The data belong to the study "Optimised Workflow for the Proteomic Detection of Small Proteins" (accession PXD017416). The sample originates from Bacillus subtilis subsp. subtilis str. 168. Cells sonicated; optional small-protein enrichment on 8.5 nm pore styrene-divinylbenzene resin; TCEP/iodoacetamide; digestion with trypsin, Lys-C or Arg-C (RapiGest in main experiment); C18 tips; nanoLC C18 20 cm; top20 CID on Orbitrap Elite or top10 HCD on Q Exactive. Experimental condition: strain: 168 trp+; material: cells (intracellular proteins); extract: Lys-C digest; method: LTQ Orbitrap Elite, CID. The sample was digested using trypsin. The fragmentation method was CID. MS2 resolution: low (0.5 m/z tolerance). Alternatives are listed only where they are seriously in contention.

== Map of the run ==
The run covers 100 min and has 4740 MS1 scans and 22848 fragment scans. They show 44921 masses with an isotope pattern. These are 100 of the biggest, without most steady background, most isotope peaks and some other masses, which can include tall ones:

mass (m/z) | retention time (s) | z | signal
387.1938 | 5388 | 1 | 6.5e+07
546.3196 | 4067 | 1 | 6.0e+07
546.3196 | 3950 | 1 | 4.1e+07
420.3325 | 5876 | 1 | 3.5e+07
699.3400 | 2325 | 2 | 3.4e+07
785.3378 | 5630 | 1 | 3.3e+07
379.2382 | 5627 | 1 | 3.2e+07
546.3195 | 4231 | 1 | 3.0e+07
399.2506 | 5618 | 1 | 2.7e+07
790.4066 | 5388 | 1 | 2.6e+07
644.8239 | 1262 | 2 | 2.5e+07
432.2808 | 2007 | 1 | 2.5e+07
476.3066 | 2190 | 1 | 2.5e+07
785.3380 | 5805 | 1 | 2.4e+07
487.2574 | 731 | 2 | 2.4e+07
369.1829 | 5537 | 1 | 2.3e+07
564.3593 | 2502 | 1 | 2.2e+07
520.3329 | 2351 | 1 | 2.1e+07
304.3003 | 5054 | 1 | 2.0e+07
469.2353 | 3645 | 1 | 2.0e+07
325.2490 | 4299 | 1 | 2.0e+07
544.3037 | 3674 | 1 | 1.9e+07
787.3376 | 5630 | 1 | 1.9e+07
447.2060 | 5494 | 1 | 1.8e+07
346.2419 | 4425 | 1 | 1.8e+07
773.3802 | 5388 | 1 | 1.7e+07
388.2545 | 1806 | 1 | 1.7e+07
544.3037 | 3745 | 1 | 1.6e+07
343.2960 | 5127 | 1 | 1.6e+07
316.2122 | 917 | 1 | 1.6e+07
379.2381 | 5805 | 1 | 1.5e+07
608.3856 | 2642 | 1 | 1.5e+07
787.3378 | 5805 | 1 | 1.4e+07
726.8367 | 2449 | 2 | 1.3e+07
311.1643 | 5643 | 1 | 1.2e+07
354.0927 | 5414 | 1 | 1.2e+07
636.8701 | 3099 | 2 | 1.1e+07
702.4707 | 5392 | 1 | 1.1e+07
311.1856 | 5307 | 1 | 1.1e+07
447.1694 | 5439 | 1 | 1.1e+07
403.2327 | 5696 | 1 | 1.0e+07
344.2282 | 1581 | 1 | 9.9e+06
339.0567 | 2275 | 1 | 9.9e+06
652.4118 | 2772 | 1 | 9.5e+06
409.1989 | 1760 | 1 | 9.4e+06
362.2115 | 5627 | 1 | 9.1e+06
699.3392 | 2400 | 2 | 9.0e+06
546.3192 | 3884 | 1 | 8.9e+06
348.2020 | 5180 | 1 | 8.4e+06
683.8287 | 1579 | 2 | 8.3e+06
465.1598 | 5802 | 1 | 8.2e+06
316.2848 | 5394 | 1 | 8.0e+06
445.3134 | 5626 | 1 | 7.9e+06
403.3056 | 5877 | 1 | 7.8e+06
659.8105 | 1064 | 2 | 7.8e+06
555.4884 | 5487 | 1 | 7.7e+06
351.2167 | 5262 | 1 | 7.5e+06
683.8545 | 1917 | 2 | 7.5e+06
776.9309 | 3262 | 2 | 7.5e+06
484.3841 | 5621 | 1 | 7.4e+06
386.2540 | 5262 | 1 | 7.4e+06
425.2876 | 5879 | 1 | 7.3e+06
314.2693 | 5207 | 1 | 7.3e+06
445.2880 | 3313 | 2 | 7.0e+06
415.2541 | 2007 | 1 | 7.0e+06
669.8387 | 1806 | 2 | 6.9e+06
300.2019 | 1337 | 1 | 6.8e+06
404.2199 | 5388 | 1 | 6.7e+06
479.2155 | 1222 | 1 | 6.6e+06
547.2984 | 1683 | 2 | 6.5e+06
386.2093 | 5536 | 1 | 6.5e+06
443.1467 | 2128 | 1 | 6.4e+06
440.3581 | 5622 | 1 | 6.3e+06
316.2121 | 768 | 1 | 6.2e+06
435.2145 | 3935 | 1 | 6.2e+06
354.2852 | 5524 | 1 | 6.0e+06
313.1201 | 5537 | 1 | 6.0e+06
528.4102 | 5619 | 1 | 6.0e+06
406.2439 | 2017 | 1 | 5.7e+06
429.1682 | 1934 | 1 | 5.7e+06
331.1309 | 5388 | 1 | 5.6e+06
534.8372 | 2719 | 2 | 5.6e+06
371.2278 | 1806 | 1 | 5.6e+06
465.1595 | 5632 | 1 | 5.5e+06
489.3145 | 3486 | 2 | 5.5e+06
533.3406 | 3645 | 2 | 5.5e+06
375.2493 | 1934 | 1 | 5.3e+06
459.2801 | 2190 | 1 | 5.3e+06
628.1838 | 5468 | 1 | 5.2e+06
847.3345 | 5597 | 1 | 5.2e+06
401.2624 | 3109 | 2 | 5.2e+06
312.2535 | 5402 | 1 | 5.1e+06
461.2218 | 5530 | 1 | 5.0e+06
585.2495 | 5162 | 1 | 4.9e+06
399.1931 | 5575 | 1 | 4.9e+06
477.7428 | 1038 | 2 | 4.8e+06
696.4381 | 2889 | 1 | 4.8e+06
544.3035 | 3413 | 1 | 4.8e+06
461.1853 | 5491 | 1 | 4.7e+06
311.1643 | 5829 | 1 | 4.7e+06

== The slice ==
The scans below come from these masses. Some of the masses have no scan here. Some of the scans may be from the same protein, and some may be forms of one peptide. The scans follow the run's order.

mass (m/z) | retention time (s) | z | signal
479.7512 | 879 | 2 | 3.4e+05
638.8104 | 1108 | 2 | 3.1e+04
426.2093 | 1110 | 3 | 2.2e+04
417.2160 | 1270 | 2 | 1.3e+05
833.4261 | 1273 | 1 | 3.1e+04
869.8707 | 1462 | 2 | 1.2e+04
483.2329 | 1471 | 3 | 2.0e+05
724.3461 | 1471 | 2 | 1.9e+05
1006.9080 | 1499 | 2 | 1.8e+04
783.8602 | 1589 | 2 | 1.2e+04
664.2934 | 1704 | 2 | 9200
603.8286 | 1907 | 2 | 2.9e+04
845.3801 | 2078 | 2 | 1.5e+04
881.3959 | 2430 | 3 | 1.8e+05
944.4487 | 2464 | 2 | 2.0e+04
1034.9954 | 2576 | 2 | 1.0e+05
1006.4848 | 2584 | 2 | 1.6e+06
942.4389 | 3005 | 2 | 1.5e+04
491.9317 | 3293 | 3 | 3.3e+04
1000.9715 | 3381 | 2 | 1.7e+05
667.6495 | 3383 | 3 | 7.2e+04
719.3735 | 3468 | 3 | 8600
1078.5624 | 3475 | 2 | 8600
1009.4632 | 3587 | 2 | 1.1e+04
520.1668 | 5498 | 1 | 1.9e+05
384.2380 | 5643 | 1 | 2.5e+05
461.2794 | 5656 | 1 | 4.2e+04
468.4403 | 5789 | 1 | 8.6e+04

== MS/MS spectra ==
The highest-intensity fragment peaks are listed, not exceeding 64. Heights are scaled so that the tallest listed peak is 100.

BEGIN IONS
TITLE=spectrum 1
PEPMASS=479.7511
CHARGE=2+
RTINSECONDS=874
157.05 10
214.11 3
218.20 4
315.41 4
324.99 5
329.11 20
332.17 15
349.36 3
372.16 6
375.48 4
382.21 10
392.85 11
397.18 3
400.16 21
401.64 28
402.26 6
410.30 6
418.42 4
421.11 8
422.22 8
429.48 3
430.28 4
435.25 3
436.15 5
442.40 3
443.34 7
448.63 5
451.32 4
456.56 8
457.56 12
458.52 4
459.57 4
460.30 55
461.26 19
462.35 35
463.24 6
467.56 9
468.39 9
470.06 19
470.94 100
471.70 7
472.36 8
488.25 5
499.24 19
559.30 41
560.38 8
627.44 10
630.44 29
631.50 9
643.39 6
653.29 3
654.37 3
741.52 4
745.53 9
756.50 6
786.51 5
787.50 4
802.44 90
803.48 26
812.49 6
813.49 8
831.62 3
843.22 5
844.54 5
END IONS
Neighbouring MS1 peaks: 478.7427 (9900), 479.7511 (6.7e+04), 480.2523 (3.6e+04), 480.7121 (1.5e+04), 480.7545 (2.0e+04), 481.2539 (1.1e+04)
Proposed peptide: DQRVSPEK
P(correct): 0.30
Protein: Uncharacterized protein YvnB (yvnB, O34986), if the peptide is right
What each peak is:
| m/z | ion |
|---|---|
| 460.30 | y4 |
| 559.30 | y5 |
| 422.22 | y7(2+) |
| 400.16 | b3 |
| 499.24 | b4 |
| 812.49 | b7 |
| 382.21 | b3-18 |
| 372.16 | a3 |
| 470.94 | parent-18(2+) |
| 461.26 | y4+i |
| 560.38 | y5+i |

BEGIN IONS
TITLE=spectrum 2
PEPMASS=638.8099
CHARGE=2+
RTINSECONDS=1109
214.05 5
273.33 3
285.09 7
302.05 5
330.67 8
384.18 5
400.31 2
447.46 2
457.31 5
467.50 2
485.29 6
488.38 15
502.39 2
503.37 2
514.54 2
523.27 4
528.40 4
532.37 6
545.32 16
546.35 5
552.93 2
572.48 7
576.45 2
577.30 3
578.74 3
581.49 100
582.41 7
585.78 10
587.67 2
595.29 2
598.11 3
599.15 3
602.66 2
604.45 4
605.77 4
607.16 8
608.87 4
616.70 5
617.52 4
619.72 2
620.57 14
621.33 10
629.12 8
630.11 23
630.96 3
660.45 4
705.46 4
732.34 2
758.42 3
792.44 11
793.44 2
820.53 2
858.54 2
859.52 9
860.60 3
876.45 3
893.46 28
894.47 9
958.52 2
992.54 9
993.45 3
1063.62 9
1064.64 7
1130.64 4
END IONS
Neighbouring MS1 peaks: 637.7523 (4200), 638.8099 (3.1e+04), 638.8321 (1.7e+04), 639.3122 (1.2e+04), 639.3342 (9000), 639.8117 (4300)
Proposed peptide: DGEVTDDTRIR
P(correct): 0.99
Protein: Phosphoglycerate kinase (pgk, P40924)
What each peak is:
| m/z | ion |
|---|---|
| 545.32 | y4 |
| 660.45 | y5 |
| 330.67 | y5(2+) |
| 876.45 | y7 |
| 488.38 | y8(2+) |
| 552.93 | y9(2+) |
| 581.49 | y10(2+) |
| 302.05 | b3 |
| 732.34 | b7 |
| 528.40 | y4-17 |
| 758.42 | y6-17 |
| 858.54 | y7-18 |
| 859.52 | y7-17 |
| 958.52 | y8-17 |
| 599.15 | b6-18 |
| 630.11 | parent-18(2+) |
| 546.35 | y4+i |
| 860.60 | y7-17+i |

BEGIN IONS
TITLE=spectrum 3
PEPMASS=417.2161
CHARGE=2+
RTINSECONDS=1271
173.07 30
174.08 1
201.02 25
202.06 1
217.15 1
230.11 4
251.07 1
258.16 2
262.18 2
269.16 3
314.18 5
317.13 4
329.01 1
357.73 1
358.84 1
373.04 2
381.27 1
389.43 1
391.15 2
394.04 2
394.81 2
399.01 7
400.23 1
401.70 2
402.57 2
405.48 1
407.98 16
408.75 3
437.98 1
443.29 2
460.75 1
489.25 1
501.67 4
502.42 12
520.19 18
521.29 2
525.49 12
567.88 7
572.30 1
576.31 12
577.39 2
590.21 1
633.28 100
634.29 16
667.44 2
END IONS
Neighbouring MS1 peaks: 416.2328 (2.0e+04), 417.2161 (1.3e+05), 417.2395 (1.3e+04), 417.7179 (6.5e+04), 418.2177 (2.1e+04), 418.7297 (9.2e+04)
Proposed peptide: SLLEEDK
P(correct): 0.95
Protein: Phosphoglycerate kinase (pgk, P40924)
What each peak is:
| m/z | ion |
|---|---|
| 520.19 | y4 |
| 633.28 | y5 |
| 317.13 | y5(2+) |
| 201.02 | b2 |
| 314.18 | b3 |
| 173.07 | a2 |
| 407.98 | parent-18(2+) |
| 521.29 | y4+i |
| 634.29 | y5+i |

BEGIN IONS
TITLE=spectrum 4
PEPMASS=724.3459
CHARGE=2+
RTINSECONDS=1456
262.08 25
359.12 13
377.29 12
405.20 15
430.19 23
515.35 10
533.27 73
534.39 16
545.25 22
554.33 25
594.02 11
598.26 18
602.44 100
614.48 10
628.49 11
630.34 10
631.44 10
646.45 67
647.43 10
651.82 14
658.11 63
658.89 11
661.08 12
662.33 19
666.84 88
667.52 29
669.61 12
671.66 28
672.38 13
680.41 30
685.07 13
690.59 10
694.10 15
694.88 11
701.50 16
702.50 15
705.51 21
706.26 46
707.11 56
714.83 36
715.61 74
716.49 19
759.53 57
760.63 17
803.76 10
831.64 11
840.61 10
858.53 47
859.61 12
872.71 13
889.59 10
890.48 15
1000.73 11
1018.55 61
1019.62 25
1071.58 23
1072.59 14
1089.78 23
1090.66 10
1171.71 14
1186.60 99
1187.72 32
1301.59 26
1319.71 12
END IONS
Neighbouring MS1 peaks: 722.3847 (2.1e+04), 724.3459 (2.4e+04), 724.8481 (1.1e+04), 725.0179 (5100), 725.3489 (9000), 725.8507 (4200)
Proposed peptide: DENAC(+57.02)VIIRDDK
P(correct): 0.99
Protein: Large ribosomal subunit protein uL14 (rplN, P12875)
What each peak is:
| m/z | ion |
|---|---|
| 262.08 | y2 |
| 377.29 | y3 |
| 533.27 | y4 |
| 646.45 | y5 |
| 759.53 | y6 |
| 858.53 | y7 |
| 1018.55 | y8 |
| 602.44 | y10(2+) |
| 666.84 | y11(2+) |
| 359.12 | b3 |
| 430.19 | b4 |
| 1071.58 | b9 |
| 1186.60 | b10 |
| 1301.59 | b11 |
| 715.61 | parent-18(2+) |
| 534.39 | y4+i |
| 647.43 | y5+i |
| 760.63 | y6+i |
| 859.61 | y7+i |
| 1019.62 | y8+i |
| 1187.72 | b10+i |

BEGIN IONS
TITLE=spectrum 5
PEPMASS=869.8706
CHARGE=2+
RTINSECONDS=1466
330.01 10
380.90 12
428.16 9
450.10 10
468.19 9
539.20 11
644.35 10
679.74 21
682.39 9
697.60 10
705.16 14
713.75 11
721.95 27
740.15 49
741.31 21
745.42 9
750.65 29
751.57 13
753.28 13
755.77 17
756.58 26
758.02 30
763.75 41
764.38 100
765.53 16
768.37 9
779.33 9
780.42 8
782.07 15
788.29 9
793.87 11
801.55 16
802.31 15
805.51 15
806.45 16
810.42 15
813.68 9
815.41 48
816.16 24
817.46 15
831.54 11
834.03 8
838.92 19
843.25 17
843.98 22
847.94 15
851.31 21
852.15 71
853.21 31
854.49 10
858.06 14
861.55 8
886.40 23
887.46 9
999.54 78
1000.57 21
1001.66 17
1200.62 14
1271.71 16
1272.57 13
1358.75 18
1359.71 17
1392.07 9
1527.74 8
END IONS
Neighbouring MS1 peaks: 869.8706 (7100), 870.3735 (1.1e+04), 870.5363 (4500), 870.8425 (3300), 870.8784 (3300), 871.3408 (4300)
Proposed peptide: YDAANHDVISNASC(+57.02)TT
P(correct): 0.90
Protein: Glyceraldehyde-3-phosphate dehydrogenase 1 (gapA, P09124)
What each peak is:
| m/z | ion |
|---|---|
| 468.19 | y4 |
| 539.20 | y5 |
| 740.15 | y7 |
| 886.40 | b8 |
| 999.54 | b9 |
| 1200.62 | b11 |
| 1271.71 | b12 |
| 1358.75 | b13 |
| 644.35 | a6 |
| 741.31 | y7+i |
| 887.46 | b8+i |
| 1000.57 | b9+i |
| 1272.57 | b12+i |
| 1359.71 | b13+i |

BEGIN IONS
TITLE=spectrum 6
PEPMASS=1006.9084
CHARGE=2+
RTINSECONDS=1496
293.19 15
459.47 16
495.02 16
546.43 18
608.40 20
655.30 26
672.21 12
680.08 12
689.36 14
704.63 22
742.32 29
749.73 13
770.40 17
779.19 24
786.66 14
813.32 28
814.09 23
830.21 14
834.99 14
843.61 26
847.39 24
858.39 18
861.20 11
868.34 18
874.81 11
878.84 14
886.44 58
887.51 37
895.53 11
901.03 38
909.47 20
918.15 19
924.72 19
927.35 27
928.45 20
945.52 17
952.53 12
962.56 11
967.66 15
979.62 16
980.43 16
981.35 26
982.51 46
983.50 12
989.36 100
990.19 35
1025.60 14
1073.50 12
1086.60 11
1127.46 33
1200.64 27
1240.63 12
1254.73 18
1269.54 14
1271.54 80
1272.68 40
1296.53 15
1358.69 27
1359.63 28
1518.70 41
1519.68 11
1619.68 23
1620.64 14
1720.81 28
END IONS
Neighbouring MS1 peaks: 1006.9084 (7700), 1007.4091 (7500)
Relative to scan 5, the neutral mass is about 274.08 Da heavier. The peaks in common include scan 5's b8, b11, b12 and b13. Shifted by that mass: that scan's y4 to 742.32 (y6 here), y5 to 813.32 (y7 here).
Proposed peptide: YDAANHDVISNASC(+57.02)TTNC(+57.02)
P(correct): 0.99
Protein: Glyceraldehyde-3-phosphate dehydrogenase 1 (gapA, P09124)
What each peak is:
| m/z | ion |
|---|---|
| 293.19 | y2 |
| 742.32 | y6 |
| 813.32 | y7 |
| 927.35 | y8 |
| 1127.46 | y10 |
| 672.21 | b6 |
| 886.44 | b8 |
| 1086.60 | b10 |
| 1200.64 | b11 |
| 1271.54 | b12 |
| 1358.69 | b13 |
| 680.08 | b13(2+) |
| 1518.70 | b14 |
| 1619.68 | b15 |
| 1720.81 | b16 |
| 918.15 | b17(2+) |
| 770.40 | b7-17 |
| 868.34 | b8-18 |
| 982.51 | b9-17 |
| 858.39 | a8 |
| 655.30 | y5 or b6-17 |
| 887.51 | b8+i |
| 928.45 | y8+i |
| 983.50 | b9-17+i |
| 1272.68 | b12+i |
| 1359.63 | b13+i |
| 1519.68 | b14+i |
| 1620.64 | b15+i |

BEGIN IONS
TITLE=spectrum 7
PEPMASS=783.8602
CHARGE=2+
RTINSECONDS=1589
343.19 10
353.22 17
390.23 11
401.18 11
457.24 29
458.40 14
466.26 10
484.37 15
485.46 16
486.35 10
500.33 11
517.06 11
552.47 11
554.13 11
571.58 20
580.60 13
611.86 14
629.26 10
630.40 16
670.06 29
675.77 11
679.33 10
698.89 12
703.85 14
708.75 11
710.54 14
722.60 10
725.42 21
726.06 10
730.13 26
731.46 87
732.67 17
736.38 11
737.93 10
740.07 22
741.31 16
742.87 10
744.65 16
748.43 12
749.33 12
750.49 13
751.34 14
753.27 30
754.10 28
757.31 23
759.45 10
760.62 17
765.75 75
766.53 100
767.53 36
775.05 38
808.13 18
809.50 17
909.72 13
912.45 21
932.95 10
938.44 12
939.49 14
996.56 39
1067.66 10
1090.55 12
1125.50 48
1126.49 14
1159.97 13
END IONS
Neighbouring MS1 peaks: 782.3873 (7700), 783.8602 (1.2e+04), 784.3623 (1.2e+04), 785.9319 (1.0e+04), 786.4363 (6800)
Proposed peptide: unidentified

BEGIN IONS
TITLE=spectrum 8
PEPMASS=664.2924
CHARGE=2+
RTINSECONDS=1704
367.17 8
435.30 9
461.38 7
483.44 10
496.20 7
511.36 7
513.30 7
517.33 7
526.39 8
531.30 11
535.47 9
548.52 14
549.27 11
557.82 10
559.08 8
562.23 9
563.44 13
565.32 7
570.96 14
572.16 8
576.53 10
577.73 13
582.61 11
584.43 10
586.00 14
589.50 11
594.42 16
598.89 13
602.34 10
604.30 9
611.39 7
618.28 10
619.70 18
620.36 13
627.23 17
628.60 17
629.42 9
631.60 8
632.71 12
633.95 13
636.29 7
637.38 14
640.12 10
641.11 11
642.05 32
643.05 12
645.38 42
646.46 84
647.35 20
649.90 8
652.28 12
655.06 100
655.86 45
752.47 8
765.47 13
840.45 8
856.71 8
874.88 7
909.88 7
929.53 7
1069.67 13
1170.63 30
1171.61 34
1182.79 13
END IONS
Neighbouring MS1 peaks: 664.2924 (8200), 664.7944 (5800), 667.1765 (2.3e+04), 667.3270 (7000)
Proposed peptide: not identified

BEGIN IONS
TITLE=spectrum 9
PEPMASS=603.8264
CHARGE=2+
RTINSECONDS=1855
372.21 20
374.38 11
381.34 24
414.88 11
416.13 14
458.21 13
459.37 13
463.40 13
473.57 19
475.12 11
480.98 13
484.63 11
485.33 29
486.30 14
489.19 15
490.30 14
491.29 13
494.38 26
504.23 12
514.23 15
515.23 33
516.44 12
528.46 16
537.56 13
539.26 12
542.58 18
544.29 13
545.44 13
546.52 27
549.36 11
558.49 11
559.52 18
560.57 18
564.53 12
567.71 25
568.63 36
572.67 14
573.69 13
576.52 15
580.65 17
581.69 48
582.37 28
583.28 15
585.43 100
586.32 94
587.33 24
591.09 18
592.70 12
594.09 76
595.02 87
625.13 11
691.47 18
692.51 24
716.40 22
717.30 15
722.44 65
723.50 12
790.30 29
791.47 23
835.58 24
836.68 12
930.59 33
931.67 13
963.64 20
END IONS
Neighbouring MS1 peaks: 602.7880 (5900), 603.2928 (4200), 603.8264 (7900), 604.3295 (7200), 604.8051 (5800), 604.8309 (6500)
Proposed peptide: DQQILDLPHK
P(correct): 0.98
Protein: Glyceraldehyde-3-phosphate dehydrogenase 1 (gapA, P09124)
What each peak is:
| m/z | ion |
|---|---|
| 381.34 | y3 |
| 494.38 | y4 |
| 722.44 | y6 |
| 835.58 | y7 |
| 963.64 | y8 |
| 546.52 | y9(2+) |
| 372.21 | b3 |
| 485.33 | b4 |
| 595.02 | parent-18(2+) |
| 723.50 | y6+i |
| 836.68 | y7+i |

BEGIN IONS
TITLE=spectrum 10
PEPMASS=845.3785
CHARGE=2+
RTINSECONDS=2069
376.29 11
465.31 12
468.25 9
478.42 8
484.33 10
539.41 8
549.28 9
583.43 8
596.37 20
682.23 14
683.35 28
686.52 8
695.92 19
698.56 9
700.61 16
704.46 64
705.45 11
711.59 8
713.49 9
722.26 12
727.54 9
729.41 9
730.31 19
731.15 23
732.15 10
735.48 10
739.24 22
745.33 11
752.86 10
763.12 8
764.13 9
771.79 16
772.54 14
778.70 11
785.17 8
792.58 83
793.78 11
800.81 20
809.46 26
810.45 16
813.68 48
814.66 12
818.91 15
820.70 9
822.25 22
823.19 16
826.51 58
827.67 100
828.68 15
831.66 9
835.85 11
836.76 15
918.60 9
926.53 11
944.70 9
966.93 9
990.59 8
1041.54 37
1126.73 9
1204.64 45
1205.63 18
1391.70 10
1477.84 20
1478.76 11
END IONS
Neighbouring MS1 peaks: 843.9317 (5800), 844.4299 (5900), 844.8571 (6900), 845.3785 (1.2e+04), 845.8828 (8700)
Proposed peptide: VISWYDNESGYSNR
P(correct): 0.99
Protein: Glyceraldehyde-3-phosphate dehydrogenase 1 (gapA, P09124)
What each peak is:
| m/z | ion |
|---|---|
| 376.29 | y3 |
| 539.41 | y4 |
| 596.37 | y5 |
| 683.35 | y6 |
| 926.53 | y8 |
| 1041.54 | y9 |
| 1204.64 | y10 |
| 695.92 | y11(2+) |
| 1477.84 | y12 |
| 468.25 | b4-18 |
| 990.59 | b8-17 |
| 836.76 | parent-18(2+) |
| 1205.63 | y10+i |
| 1478.76 | y12+i |

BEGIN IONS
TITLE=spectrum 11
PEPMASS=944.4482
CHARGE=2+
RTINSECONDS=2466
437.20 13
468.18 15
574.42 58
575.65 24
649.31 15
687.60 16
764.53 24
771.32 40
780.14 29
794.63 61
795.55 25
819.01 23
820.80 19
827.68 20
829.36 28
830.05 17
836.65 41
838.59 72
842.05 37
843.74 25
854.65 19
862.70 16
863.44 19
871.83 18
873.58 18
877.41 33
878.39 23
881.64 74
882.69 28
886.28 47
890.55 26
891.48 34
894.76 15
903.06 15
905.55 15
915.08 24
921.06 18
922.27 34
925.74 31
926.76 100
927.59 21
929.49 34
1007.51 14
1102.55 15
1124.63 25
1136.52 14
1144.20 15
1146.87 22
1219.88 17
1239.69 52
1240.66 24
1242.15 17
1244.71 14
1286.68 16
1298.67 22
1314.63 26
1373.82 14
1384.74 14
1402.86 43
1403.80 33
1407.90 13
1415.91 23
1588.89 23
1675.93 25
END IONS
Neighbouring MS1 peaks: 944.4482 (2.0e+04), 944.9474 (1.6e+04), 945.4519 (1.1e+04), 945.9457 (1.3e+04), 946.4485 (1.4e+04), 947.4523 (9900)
Compared with scan 10, this peptide measures about 198.14 Da heavier. Shifted by that mass: scan 10's y3 to 574.42 (y5 here), y5 to 794.63 (y7 here), y6 to 881.64 (y8 here), y8 to 1124.63 (y10 here), y9 to 1239.69 (y11 here).
Proposed peptide: VISWYDNESGYSNRVV
P(correct): 0.99
Protein: Glyceraldehyde-3-phosphate dehydrogenase 1 (gapA, P09124)
What each peak is:
| m/z | ion |
|---|---|
| 574.42 | y5 |
| 794.63 | y7 |
| 881.64 | y8 |
| 1124.63 | y10 |
| 1239.69 | y11 |
| 1402.86 | y12 |
| 1588.89 | y13 |
| 1675.93 | y14 |
| 838.59 | y14(2+) |
| 649.31 | b5 |
| 764.53 | b6 |
| 1007.51 | b8 |
| 1314.63 | b11 |
| 836.65 | b14(2+) |
| 886.28 | b15(2+) or y15-18(2+) |
| 1384.74 | b12-17 or y12-18 |
| 795.55 | y7+i |
| 882.69 | y8+i |
| 1240.66 | y11+i |
| 1403.80 | y12+i |

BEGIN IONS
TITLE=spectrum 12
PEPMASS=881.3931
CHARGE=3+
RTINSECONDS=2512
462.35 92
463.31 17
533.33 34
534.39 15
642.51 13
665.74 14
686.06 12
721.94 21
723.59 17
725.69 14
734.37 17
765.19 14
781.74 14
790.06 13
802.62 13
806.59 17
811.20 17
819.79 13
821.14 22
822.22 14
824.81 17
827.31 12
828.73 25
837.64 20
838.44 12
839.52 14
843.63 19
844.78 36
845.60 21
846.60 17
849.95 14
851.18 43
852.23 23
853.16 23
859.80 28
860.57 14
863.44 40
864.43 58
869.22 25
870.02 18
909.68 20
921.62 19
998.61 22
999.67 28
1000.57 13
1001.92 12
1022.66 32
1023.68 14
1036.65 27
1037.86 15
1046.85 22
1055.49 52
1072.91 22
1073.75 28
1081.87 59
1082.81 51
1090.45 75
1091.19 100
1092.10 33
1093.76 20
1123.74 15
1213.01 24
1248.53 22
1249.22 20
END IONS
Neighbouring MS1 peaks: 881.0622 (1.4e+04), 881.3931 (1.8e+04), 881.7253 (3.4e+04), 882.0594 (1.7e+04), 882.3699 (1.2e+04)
Proposed peptide: YDAANHDVISN(+0.98)ASC(+57.02)TTN(+0.98)C(+57.02)LAPFAK
P(correct): 0.45
Alternatives: YDAAN(+0.98)HDVISNASC(+57.02)TTN(+0.98)C(+57.02)LAPFAK, 0.30; YDAANHDVISNASC(+57.02)TTN(+0.98)C(+57.02)LAPFAK at M+1, 0.15
Protein: Glyceraldehyde-3-phosphate dehydrogenase 1 (gapA, P09124)
What each peak is, assuming the first:
| m/z | ion |
|---|---|
| 462.35 | y4 |
| 533.33 | y5 |
| 806.59 | y7 |
| 921.62 | y8 |
| 1022.66 | y9 |
| 1123.74 | y10 |
| 642.51 | y11(2+) |
| 686.06 | y12(2+) |
| 811.20 | b15(2+) |
| 1055.49 | b19(2+) |
| 1091.19 | b20(2+) |
| 1213.01 | b22(2+) |
| 1248.53 | b23(2+) |
| 463.31 | y4+i |
| 534.39 | y5+i |
| 1023.68 | y9+i |

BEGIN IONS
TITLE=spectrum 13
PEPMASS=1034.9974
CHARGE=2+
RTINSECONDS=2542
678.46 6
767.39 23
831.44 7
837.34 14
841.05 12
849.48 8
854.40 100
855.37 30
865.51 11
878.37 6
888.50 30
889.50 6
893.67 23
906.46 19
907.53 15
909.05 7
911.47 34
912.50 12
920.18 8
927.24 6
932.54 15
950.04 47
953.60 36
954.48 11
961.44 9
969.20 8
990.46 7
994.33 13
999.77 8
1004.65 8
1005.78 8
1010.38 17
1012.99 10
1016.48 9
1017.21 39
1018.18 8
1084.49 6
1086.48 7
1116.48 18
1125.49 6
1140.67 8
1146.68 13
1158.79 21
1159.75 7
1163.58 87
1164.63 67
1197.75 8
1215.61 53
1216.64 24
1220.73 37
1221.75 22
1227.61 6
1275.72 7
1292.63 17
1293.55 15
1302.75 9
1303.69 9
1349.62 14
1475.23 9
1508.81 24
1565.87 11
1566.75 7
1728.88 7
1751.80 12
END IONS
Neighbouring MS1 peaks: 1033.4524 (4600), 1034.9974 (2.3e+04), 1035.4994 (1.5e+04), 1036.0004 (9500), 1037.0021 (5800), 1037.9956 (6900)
Proposed peptide: GILGYSE(+57.02)EPLVSGDYNGNK
P(correct): 0.45
Alternatives: GILGYSEE(+57.02)PLVSGDYNGNK, 0.25
Protein: Glyceraldehyde-3-phosphate dehydrogenase 1 (gapA, P09124), if the peptide is right
What each peak is, assuming the first:
| m/z | ion |
|---|---|
| 767.39 | y7 |
| 854.40 | y8 |
| 953.60 | y9 |
| 1163.58 | y11 |
| 1292.63 | y12 |
| 1565.87 | y14 |
| 1728.88 | y15 |
| 893.67 | y16(2+) |
| 950.04 | y17(2+) |
| 906.46 | b8 |
| 1116.48 | b10 |
| 1215.61 | b11 |
| 1302.75 | b12 |
| 1751.80 | b16 |
| 837.34 | y8-17 |
| 1275.72 | y12-17 |
| 888.50 | b8-18 |
| 1197.75 | b11-18 |
| 878.37 | a8 |
| 855.37 | y8+i |
| 889.50 | b8-18+i |
| 954.48 | y9+i |
| 1164.63 | y11+i |
| 1216.64 | b11+i |
| 1293.55 | y12+i |
| 1566.75 | y14+i |

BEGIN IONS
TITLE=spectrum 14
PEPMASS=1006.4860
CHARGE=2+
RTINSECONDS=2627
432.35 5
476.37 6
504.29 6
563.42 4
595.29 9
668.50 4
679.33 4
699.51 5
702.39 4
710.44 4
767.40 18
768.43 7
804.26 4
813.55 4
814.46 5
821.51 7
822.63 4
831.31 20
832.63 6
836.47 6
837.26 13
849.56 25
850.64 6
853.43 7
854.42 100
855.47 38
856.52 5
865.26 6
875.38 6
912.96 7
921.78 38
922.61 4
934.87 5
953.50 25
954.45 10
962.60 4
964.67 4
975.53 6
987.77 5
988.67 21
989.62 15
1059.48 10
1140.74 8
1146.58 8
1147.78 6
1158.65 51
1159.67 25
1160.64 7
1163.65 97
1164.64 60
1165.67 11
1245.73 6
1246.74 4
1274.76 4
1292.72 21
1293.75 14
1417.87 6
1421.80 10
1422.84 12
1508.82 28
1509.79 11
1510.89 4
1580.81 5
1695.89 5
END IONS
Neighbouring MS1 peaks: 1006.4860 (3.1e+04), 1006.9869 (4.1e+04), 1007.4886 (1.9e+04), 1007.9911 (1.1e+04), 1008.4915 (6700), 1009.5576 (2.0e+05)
Proposed peptide: GILGYSEEPLVSGDYNGNK
P(correct): 0.99
Protein: Glyceraldehyde-3-phosphate dehydrogenase 1 (gapA, P09124)
What each peak is:
| m/z | ion |
|---|---|
| 432.35 | y4 |
| 595.29 | y5 |
| 710.44 | y6 |
| 767.40 | y7 |
| 854.42 | y8 |
| 953.50 | y9 |
| 1163.65 | y11 |
| 1292.72 | y12 |
| 1421.80 | y13 |
| 1508.82 | y14 |
| 921.78 | y17(2+) |
| 504.29 | b5 |
| 849.56 | b8 |
| 1059.48 | b10 |
| 1158.65 | b11 |
| 1245.73 | b12 |
| 1417.87 | b14 |
| 1580.81 | b15 |
| 1146.58 | y11-17 |
| 702.39 | b7-18 |
| 831.31 | b8-18 |
| 1140.74 | b11-18 |
| 476.37 | a5 |
| 563.42 | a6 |
| 821.51 | a8 |
| 768.43 | y7+i |
| 850.64 | b8+i |
| 855.47 | y8+i |
| 954.45 | y9+i |
| 1159.67 | b11+i |
| 1164.64 | y11+i |
| 1246.74 | b12+i |
| 1293.75 | y12+i |
| 1509.79 | y14+i |

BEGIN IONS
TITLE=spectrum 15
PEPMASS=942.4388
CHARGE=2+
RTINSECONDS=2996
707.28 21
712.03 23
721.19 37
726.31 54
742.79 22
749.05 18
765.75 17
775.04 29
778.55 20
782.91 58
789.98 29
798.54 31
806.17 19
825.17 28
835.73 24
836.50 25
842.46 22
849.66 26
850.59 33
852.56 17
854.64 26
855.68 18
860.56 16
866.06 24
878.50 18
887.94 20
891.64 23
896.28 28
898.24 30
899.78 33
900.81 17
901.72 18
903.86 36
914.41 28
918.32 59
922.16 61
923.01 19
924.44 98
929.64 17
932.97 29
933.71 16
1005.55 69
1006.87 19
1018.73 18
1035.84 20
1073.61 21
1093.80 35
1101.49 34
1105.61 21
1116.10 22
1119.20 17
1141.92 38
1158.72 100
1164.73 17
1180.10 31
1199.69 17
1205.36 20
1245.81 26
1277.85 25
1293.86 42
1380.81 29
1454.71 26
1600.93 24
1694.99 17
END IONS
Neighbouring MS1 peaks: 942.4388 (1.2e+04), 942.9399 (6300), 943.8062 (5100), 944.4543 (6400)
Relative to scan 14, this peptide measures about 128.09 Da lighter. Recurring here: that scan's b8, b11 and b12. Shifted by that mass: that scan's y8 to 726.31 (y7 here), y12 to 1164.73 (y11 here), y13 to 1293.86 (y12 here), y14 to 1380.81 (y13 here).
Proposed peptide: GILGYSEEPLVSGDYNGN
P(correct): 0.98
Protein: Glyceraldehyde-3-phosphate dehydrogenase 1 (gapA, P09124)
What each peak is:
| m/z | ion |
|---|---|
| 726.31 | y7 |
| 1164.73 | y11 |
| 1293.86 | y12 |
| 1380.81 | y13 |
| 1600.93 | y15 |
| 849.66 | b8 |
| 1158.72 | b11 |
| 1245.81 | b12 |
| 1694.99 | b16 |
| 933.71 | parent-18(2+) |

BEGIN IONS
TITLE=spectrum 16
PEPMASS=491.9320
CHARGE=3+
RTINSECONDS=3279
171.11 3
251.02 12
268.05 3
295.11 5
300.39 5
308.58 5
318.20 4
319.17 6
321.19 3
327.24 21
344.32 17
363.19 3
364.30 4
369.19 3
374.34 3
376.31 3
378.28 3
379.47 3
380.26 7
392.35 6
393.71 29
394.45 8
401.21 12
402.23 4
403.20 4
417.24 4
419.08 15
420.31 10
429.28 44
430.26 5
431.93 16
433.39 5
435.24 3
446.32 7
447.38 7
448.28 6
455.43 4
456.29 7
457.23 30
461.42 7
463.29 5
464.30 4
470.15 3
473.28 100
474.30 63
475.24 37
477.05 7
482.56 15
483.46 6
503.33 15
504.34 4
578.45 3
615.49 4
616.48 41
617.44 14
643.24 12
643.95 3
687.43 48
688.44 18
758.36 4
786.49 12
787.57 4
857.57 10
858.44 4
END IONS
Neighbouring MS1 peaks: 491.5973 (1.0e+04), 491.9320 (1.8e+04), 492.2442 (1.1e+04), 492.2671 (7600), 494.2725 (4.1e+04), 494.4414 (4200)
Proposed peptide: GMEQAVAVAIENLK at M+1
P(correct): 0.90
Protein: Chaperonin GroEL (groEL, P28598)
What each peak is:
| m/z | ion |
|---|---|
| 374.34 | y3 |
| 503.33 | y4 |
| 616.48 | y5 |
| 578.45 | y11(2+) |
| 643.24 | y12(2+) |
| 318.20 | b3 |
| 446.32 | b4 |
| 171.11 | b2-18 |
| 344.32 | b7(2+) or y6(2+) |
| 393.71 | b8(2+) or y7(2+) |
| 429.28 | b9(2+) or y8(2+) |
| 687.43 | y6 or b7 |
| 786.49 | b8 or y7 |
| 857.57 | y8 or b9 |
| 504.34 | y4+i |
| 617.44 | y5+i |

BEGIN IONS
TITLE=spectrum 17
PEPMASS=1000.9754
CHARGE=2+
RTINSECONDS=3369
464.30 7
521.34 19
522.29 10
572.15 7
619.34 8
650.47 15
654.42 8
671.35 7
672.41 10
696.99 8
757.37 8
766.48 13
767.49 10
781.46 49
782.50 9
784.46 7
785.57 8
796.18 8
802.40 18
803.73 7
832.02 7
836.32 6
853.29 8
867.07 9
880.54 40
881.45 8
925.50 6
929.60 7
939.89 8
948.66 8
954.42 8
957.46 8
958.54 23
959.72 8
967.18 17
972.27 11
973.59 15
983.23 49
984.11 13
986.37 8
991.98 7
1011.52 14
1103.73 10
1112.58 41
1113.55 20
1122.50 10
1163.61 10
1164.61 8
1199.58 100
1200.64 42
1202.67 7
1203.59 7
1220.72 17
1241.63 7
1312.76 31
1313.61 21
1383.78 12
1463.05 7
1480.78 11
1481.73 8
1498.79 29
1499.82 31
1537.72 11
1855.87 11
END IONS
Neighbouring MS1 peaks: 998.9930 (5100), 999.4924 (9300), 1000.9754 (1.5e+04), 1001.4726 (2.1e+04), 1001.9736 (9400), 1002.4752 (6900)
Proposed peptide: NSSTIDALSTMVMEGSMVK
P(correct): 0.99
Protein: Glyceraldehyde-3-phosphate dehydrogenase 1 (gapA, P09124)
What each peak is:
| m/z | ion |
|---|---|
| 464.30 | y4 |
| 521.34 | y5 |
| 650.47 | y6 |
| 781.46 | y7 |
| 880.54 | y8 |
| 1011.52 | y9 |
| 1112.58 | y10 |
| 1199.58 | y11 |
| 1312.76 | y12 |
| 1383.78 | y13 |
| 1498.79 | y14 |
| 802.40 | b8 |
| 1220.72 | b12 |
| 1480.78 | b14 |
| 1537.72 | b15 |
| 671.35 | b7-18 |
| 672.41 | b7-17 |
| 784.46 | b8-18 |
| 785.57 | b8-17 |
| 973.59 | b10-17 |
| 1202.67 | b12-18 |
| 991.98 | parent-18(2+) |
| 782.50 | y7+i |
| 881.45 | y8+i |
| 1113.55 | y10+i |
| 1200.64 | y11+i |
| 1313.61 | y12+i |
| 1499.82 | y14+i |

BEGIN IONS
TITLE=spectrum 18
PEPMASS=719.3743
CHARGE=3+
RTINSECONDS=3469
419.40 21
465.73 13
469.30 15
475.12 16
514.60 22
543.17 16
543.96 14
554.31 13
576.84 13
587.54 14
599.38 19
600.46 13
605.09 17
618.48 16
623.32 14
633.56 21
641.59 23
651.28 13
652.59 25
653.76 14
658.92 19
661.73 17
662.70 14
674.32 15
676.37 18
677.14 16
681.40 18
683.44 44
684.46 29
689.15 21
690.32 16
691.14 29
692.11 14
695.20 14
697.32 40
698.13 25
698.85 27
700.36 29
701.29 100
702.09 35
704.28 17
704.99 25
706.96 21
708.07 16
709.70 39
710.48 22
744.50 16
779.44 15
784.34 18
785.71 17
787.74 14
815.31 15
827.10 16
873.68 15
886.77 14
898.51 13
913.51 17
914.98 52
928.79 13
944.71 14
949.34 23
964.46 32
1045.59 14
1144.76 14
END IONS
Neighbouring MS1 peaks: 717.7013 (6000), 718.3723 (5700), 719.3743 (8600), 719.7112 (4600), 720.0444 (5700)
Proposed peptide: DLVAELNQEVTAEEVNAALK
P(correct): 0.99
Protein: Glyceraldehyde-3-phosphate dehydrogenase 1 (gapA, P09124)
What each peak is:
| m/z | ion |
|---|---|
| 744.50 | y7 |
| 1045.59 | y10 |
| 1144.76 | y11 |
| 701.29 | y13(2+) |
| 914.98 | y17(2+) |
| 964.46 | y18(2+) |
| 706.96 | b13(2+) |
| 913.51 | b17(2+) |
| 623.32 | b6-18 |

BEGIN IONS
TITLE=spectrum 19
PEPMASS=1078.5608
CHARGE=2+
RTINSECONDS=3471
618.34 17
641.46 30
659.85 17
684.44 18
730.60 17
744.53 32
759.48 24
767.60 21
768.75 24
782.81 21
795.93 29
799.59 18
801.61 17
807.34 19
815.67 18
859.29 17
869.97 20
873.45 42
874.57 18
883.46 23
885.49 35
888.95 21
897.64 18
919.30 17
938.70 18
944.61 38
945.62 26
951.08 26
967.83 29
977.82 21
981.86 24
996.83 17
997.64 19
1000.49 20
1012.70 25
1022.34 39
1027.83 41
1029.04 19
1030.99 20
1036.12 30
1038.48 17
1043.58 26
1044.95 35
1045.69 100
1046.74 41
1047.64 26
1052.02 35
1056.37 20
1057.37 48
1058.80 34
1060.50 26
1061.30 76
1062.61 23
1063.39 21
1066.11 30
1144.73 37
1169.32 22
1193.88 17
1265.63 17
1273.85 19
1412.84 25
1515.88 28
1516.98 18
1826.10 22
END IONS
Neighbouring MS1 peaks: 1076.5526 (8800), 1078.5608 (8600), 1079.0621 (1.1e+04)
Same neutral mass as scan 18, at another charge and at about the same time. Recurring here: scan 18's y7, y10 and y11.
Proposed peptide: DLVAELNQEVTAEEVNAALK
P(correct): 0.90
Protein: Glyceraldehyde-3-phosphate dehydrogenase 1 (gapA, P09124)
What each peak is:
| m/z | ion |
|---|---|
| 744.53 | y7 |
| 873.45 | y8 |
| 944.61 | y9 |
| 1045.69 | y10 |
| 1144.73 | y11 |
| 1273.85 | y12 |
| 1515.88 | y14 |
| 641.46 | b6 |
| 883.46 | b8 |
| 1012.70 | b9 |
| 1412.84 | b13 |
| 1826.10 | b17 |
| 1265.63 | b12-18 |
| 874.57 | y8+i |
| 945.62 | y9+i |
| 1046.74 | y10+i |
| 1516.98 | y14+i |

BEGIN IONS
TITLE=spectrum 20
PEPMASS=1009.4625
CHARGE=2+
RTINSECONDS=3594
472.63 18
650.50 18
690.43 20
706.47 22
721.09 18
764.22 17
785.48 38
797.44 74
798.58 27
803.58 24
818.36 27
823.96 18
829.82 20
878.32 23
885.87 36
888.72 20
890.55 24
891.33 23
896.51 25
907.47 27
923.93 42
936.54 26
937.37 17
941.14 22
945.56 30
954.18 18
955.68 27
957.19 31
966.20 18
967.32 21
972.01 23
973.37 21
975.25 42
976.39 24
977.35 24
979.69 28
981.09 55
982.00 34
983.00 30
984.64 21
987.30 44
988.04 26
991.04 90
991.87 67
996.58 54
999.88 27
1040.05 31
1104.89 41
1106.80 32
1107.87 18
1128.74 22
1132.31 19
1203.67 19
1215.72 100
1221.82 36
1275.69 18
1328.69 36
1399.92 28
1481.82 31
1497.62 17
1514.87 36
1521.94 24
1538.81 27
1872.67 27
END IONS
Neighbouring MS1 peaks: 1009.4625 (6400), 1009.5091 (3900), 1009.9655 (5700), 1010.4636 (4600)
Proposed peptide: N(+0.98)SSTIDALSTMVM(+15.99)EGSMVK
P(correct): 0.70
Alternatives: N(+0.98)SSTIDALSTMVMEGSM(+15.99)VK, 0.25
Protein: Glyceraldehyde-3-phosphate dehydrogenase 1 (gapA, P09124)
What each peak is, assuming the first:
| m/z | ion |
|---|---|
| 650.50 | y6 |
| 797.44 | y7 |
| 896.51 | y8 |
| 1128.74 | y10 |
| 1215.72 | y11 |
| 1328.69 | y12 |
| 1399.92 | y13 |
| 1514.87 | y14 |
| 690.43 | b7 |
| 803.58 | b8 |
| 890.55 | b9 |
| 1221.82 | b12 |
| 1497.62 | b14 |
| 785.48 | b8-18 |
| 1203.67 | b12-18 |
| 798.58 | y7+i |

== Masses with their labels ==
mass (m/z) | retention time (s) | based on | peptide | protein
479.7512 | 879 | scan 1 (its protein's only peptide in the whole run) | DQRVSPEK (only a guess) | yvnB, if the peptide is right (rests on one peptide)
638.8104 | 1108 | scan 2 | DGEVTDDTRIR | pgk
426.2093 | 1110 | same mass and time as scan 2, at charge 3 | DGEVTDDTRIR | pgk
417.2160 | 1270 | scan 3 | SLLEEDK | pgk
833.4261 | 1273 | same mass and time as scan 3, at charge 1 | SLLEEDK | pgk
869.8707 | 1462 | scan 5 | YDAANHDVISNASC(+57.02)TT | gapA
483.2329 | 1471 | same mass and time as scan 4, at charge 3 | DENAC(+57.02)VIIRDDK | rplN
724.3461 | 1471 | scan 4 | DENAC(+57.02)VIIRDDK | rplN
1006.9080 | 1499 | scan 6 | YDAANHDVISNASC(+57.02)TTNC(+57.02) | gapA
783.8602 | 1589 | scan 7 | unknown | -
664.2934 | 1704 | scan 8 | unknown | -
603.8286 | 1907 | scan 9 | DQQILDLPHK | gapA
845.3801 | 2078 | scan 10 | VISWYDNESGYSNR | gapA
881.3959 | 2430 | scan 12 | YDAANHDVISN(+0.98)ASC(+57.02)TTN(+0.98)C(+57.02)LAPFAK (modification uncertain) | gapA
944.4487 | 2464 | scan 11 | VISWYDNESGYSNRVV | gapA
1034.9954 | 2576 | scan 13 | GILGYSE(+57.02)EPLVSGDYNGNK (only a guess) | gapA, if the peptide is right
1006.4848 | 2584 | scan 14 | GILGYSEEPLVSGDYNGNK | gapA
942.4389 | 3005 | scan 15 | GILGYSEEPLVSGDYNGN | gapA
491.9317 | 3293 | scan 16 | GMEQAVAVAIENLK at M+1 | groEL
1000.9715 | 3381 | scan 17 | NSSTIDALSTMVMEGSMVK | gapA
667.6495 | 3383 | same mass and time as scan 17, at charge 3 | NSSTIDALSTMVMEGSMVK | gapA
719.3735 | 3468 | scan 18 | DLVAELNQEVTAEEVNAALK | gapA
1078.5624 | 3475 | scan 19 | DLVAELNQEVTAEEVNAALK | gapA
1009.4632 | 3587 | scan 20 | N(+0.98)SSTIDALSTMVM(+15.99)EGSMVK (site uncertain) | gapA
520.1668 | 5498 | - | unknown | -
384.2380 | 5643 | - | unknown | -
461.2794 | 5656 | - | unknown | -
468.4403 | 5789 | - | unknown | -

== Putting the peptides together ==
- Scans 2 and 3: 2 peptides of Phosphoglycerate kinase (pgk, P40924). These scans cover residues 28-38 and 236-242 of its 394 residues.
- Scans 5, 6, 9, 10, 11, 12, 14, 15, 17, 18, 19 and 20: 10 peptides of Glyceraldehyde-3-phosphate dehydrogenase 1 (gapA, P09124). These scans cover residues 139-162, 184-193, 243-262 and 271-324 of its 335 residues. Scan 13 may belong here too.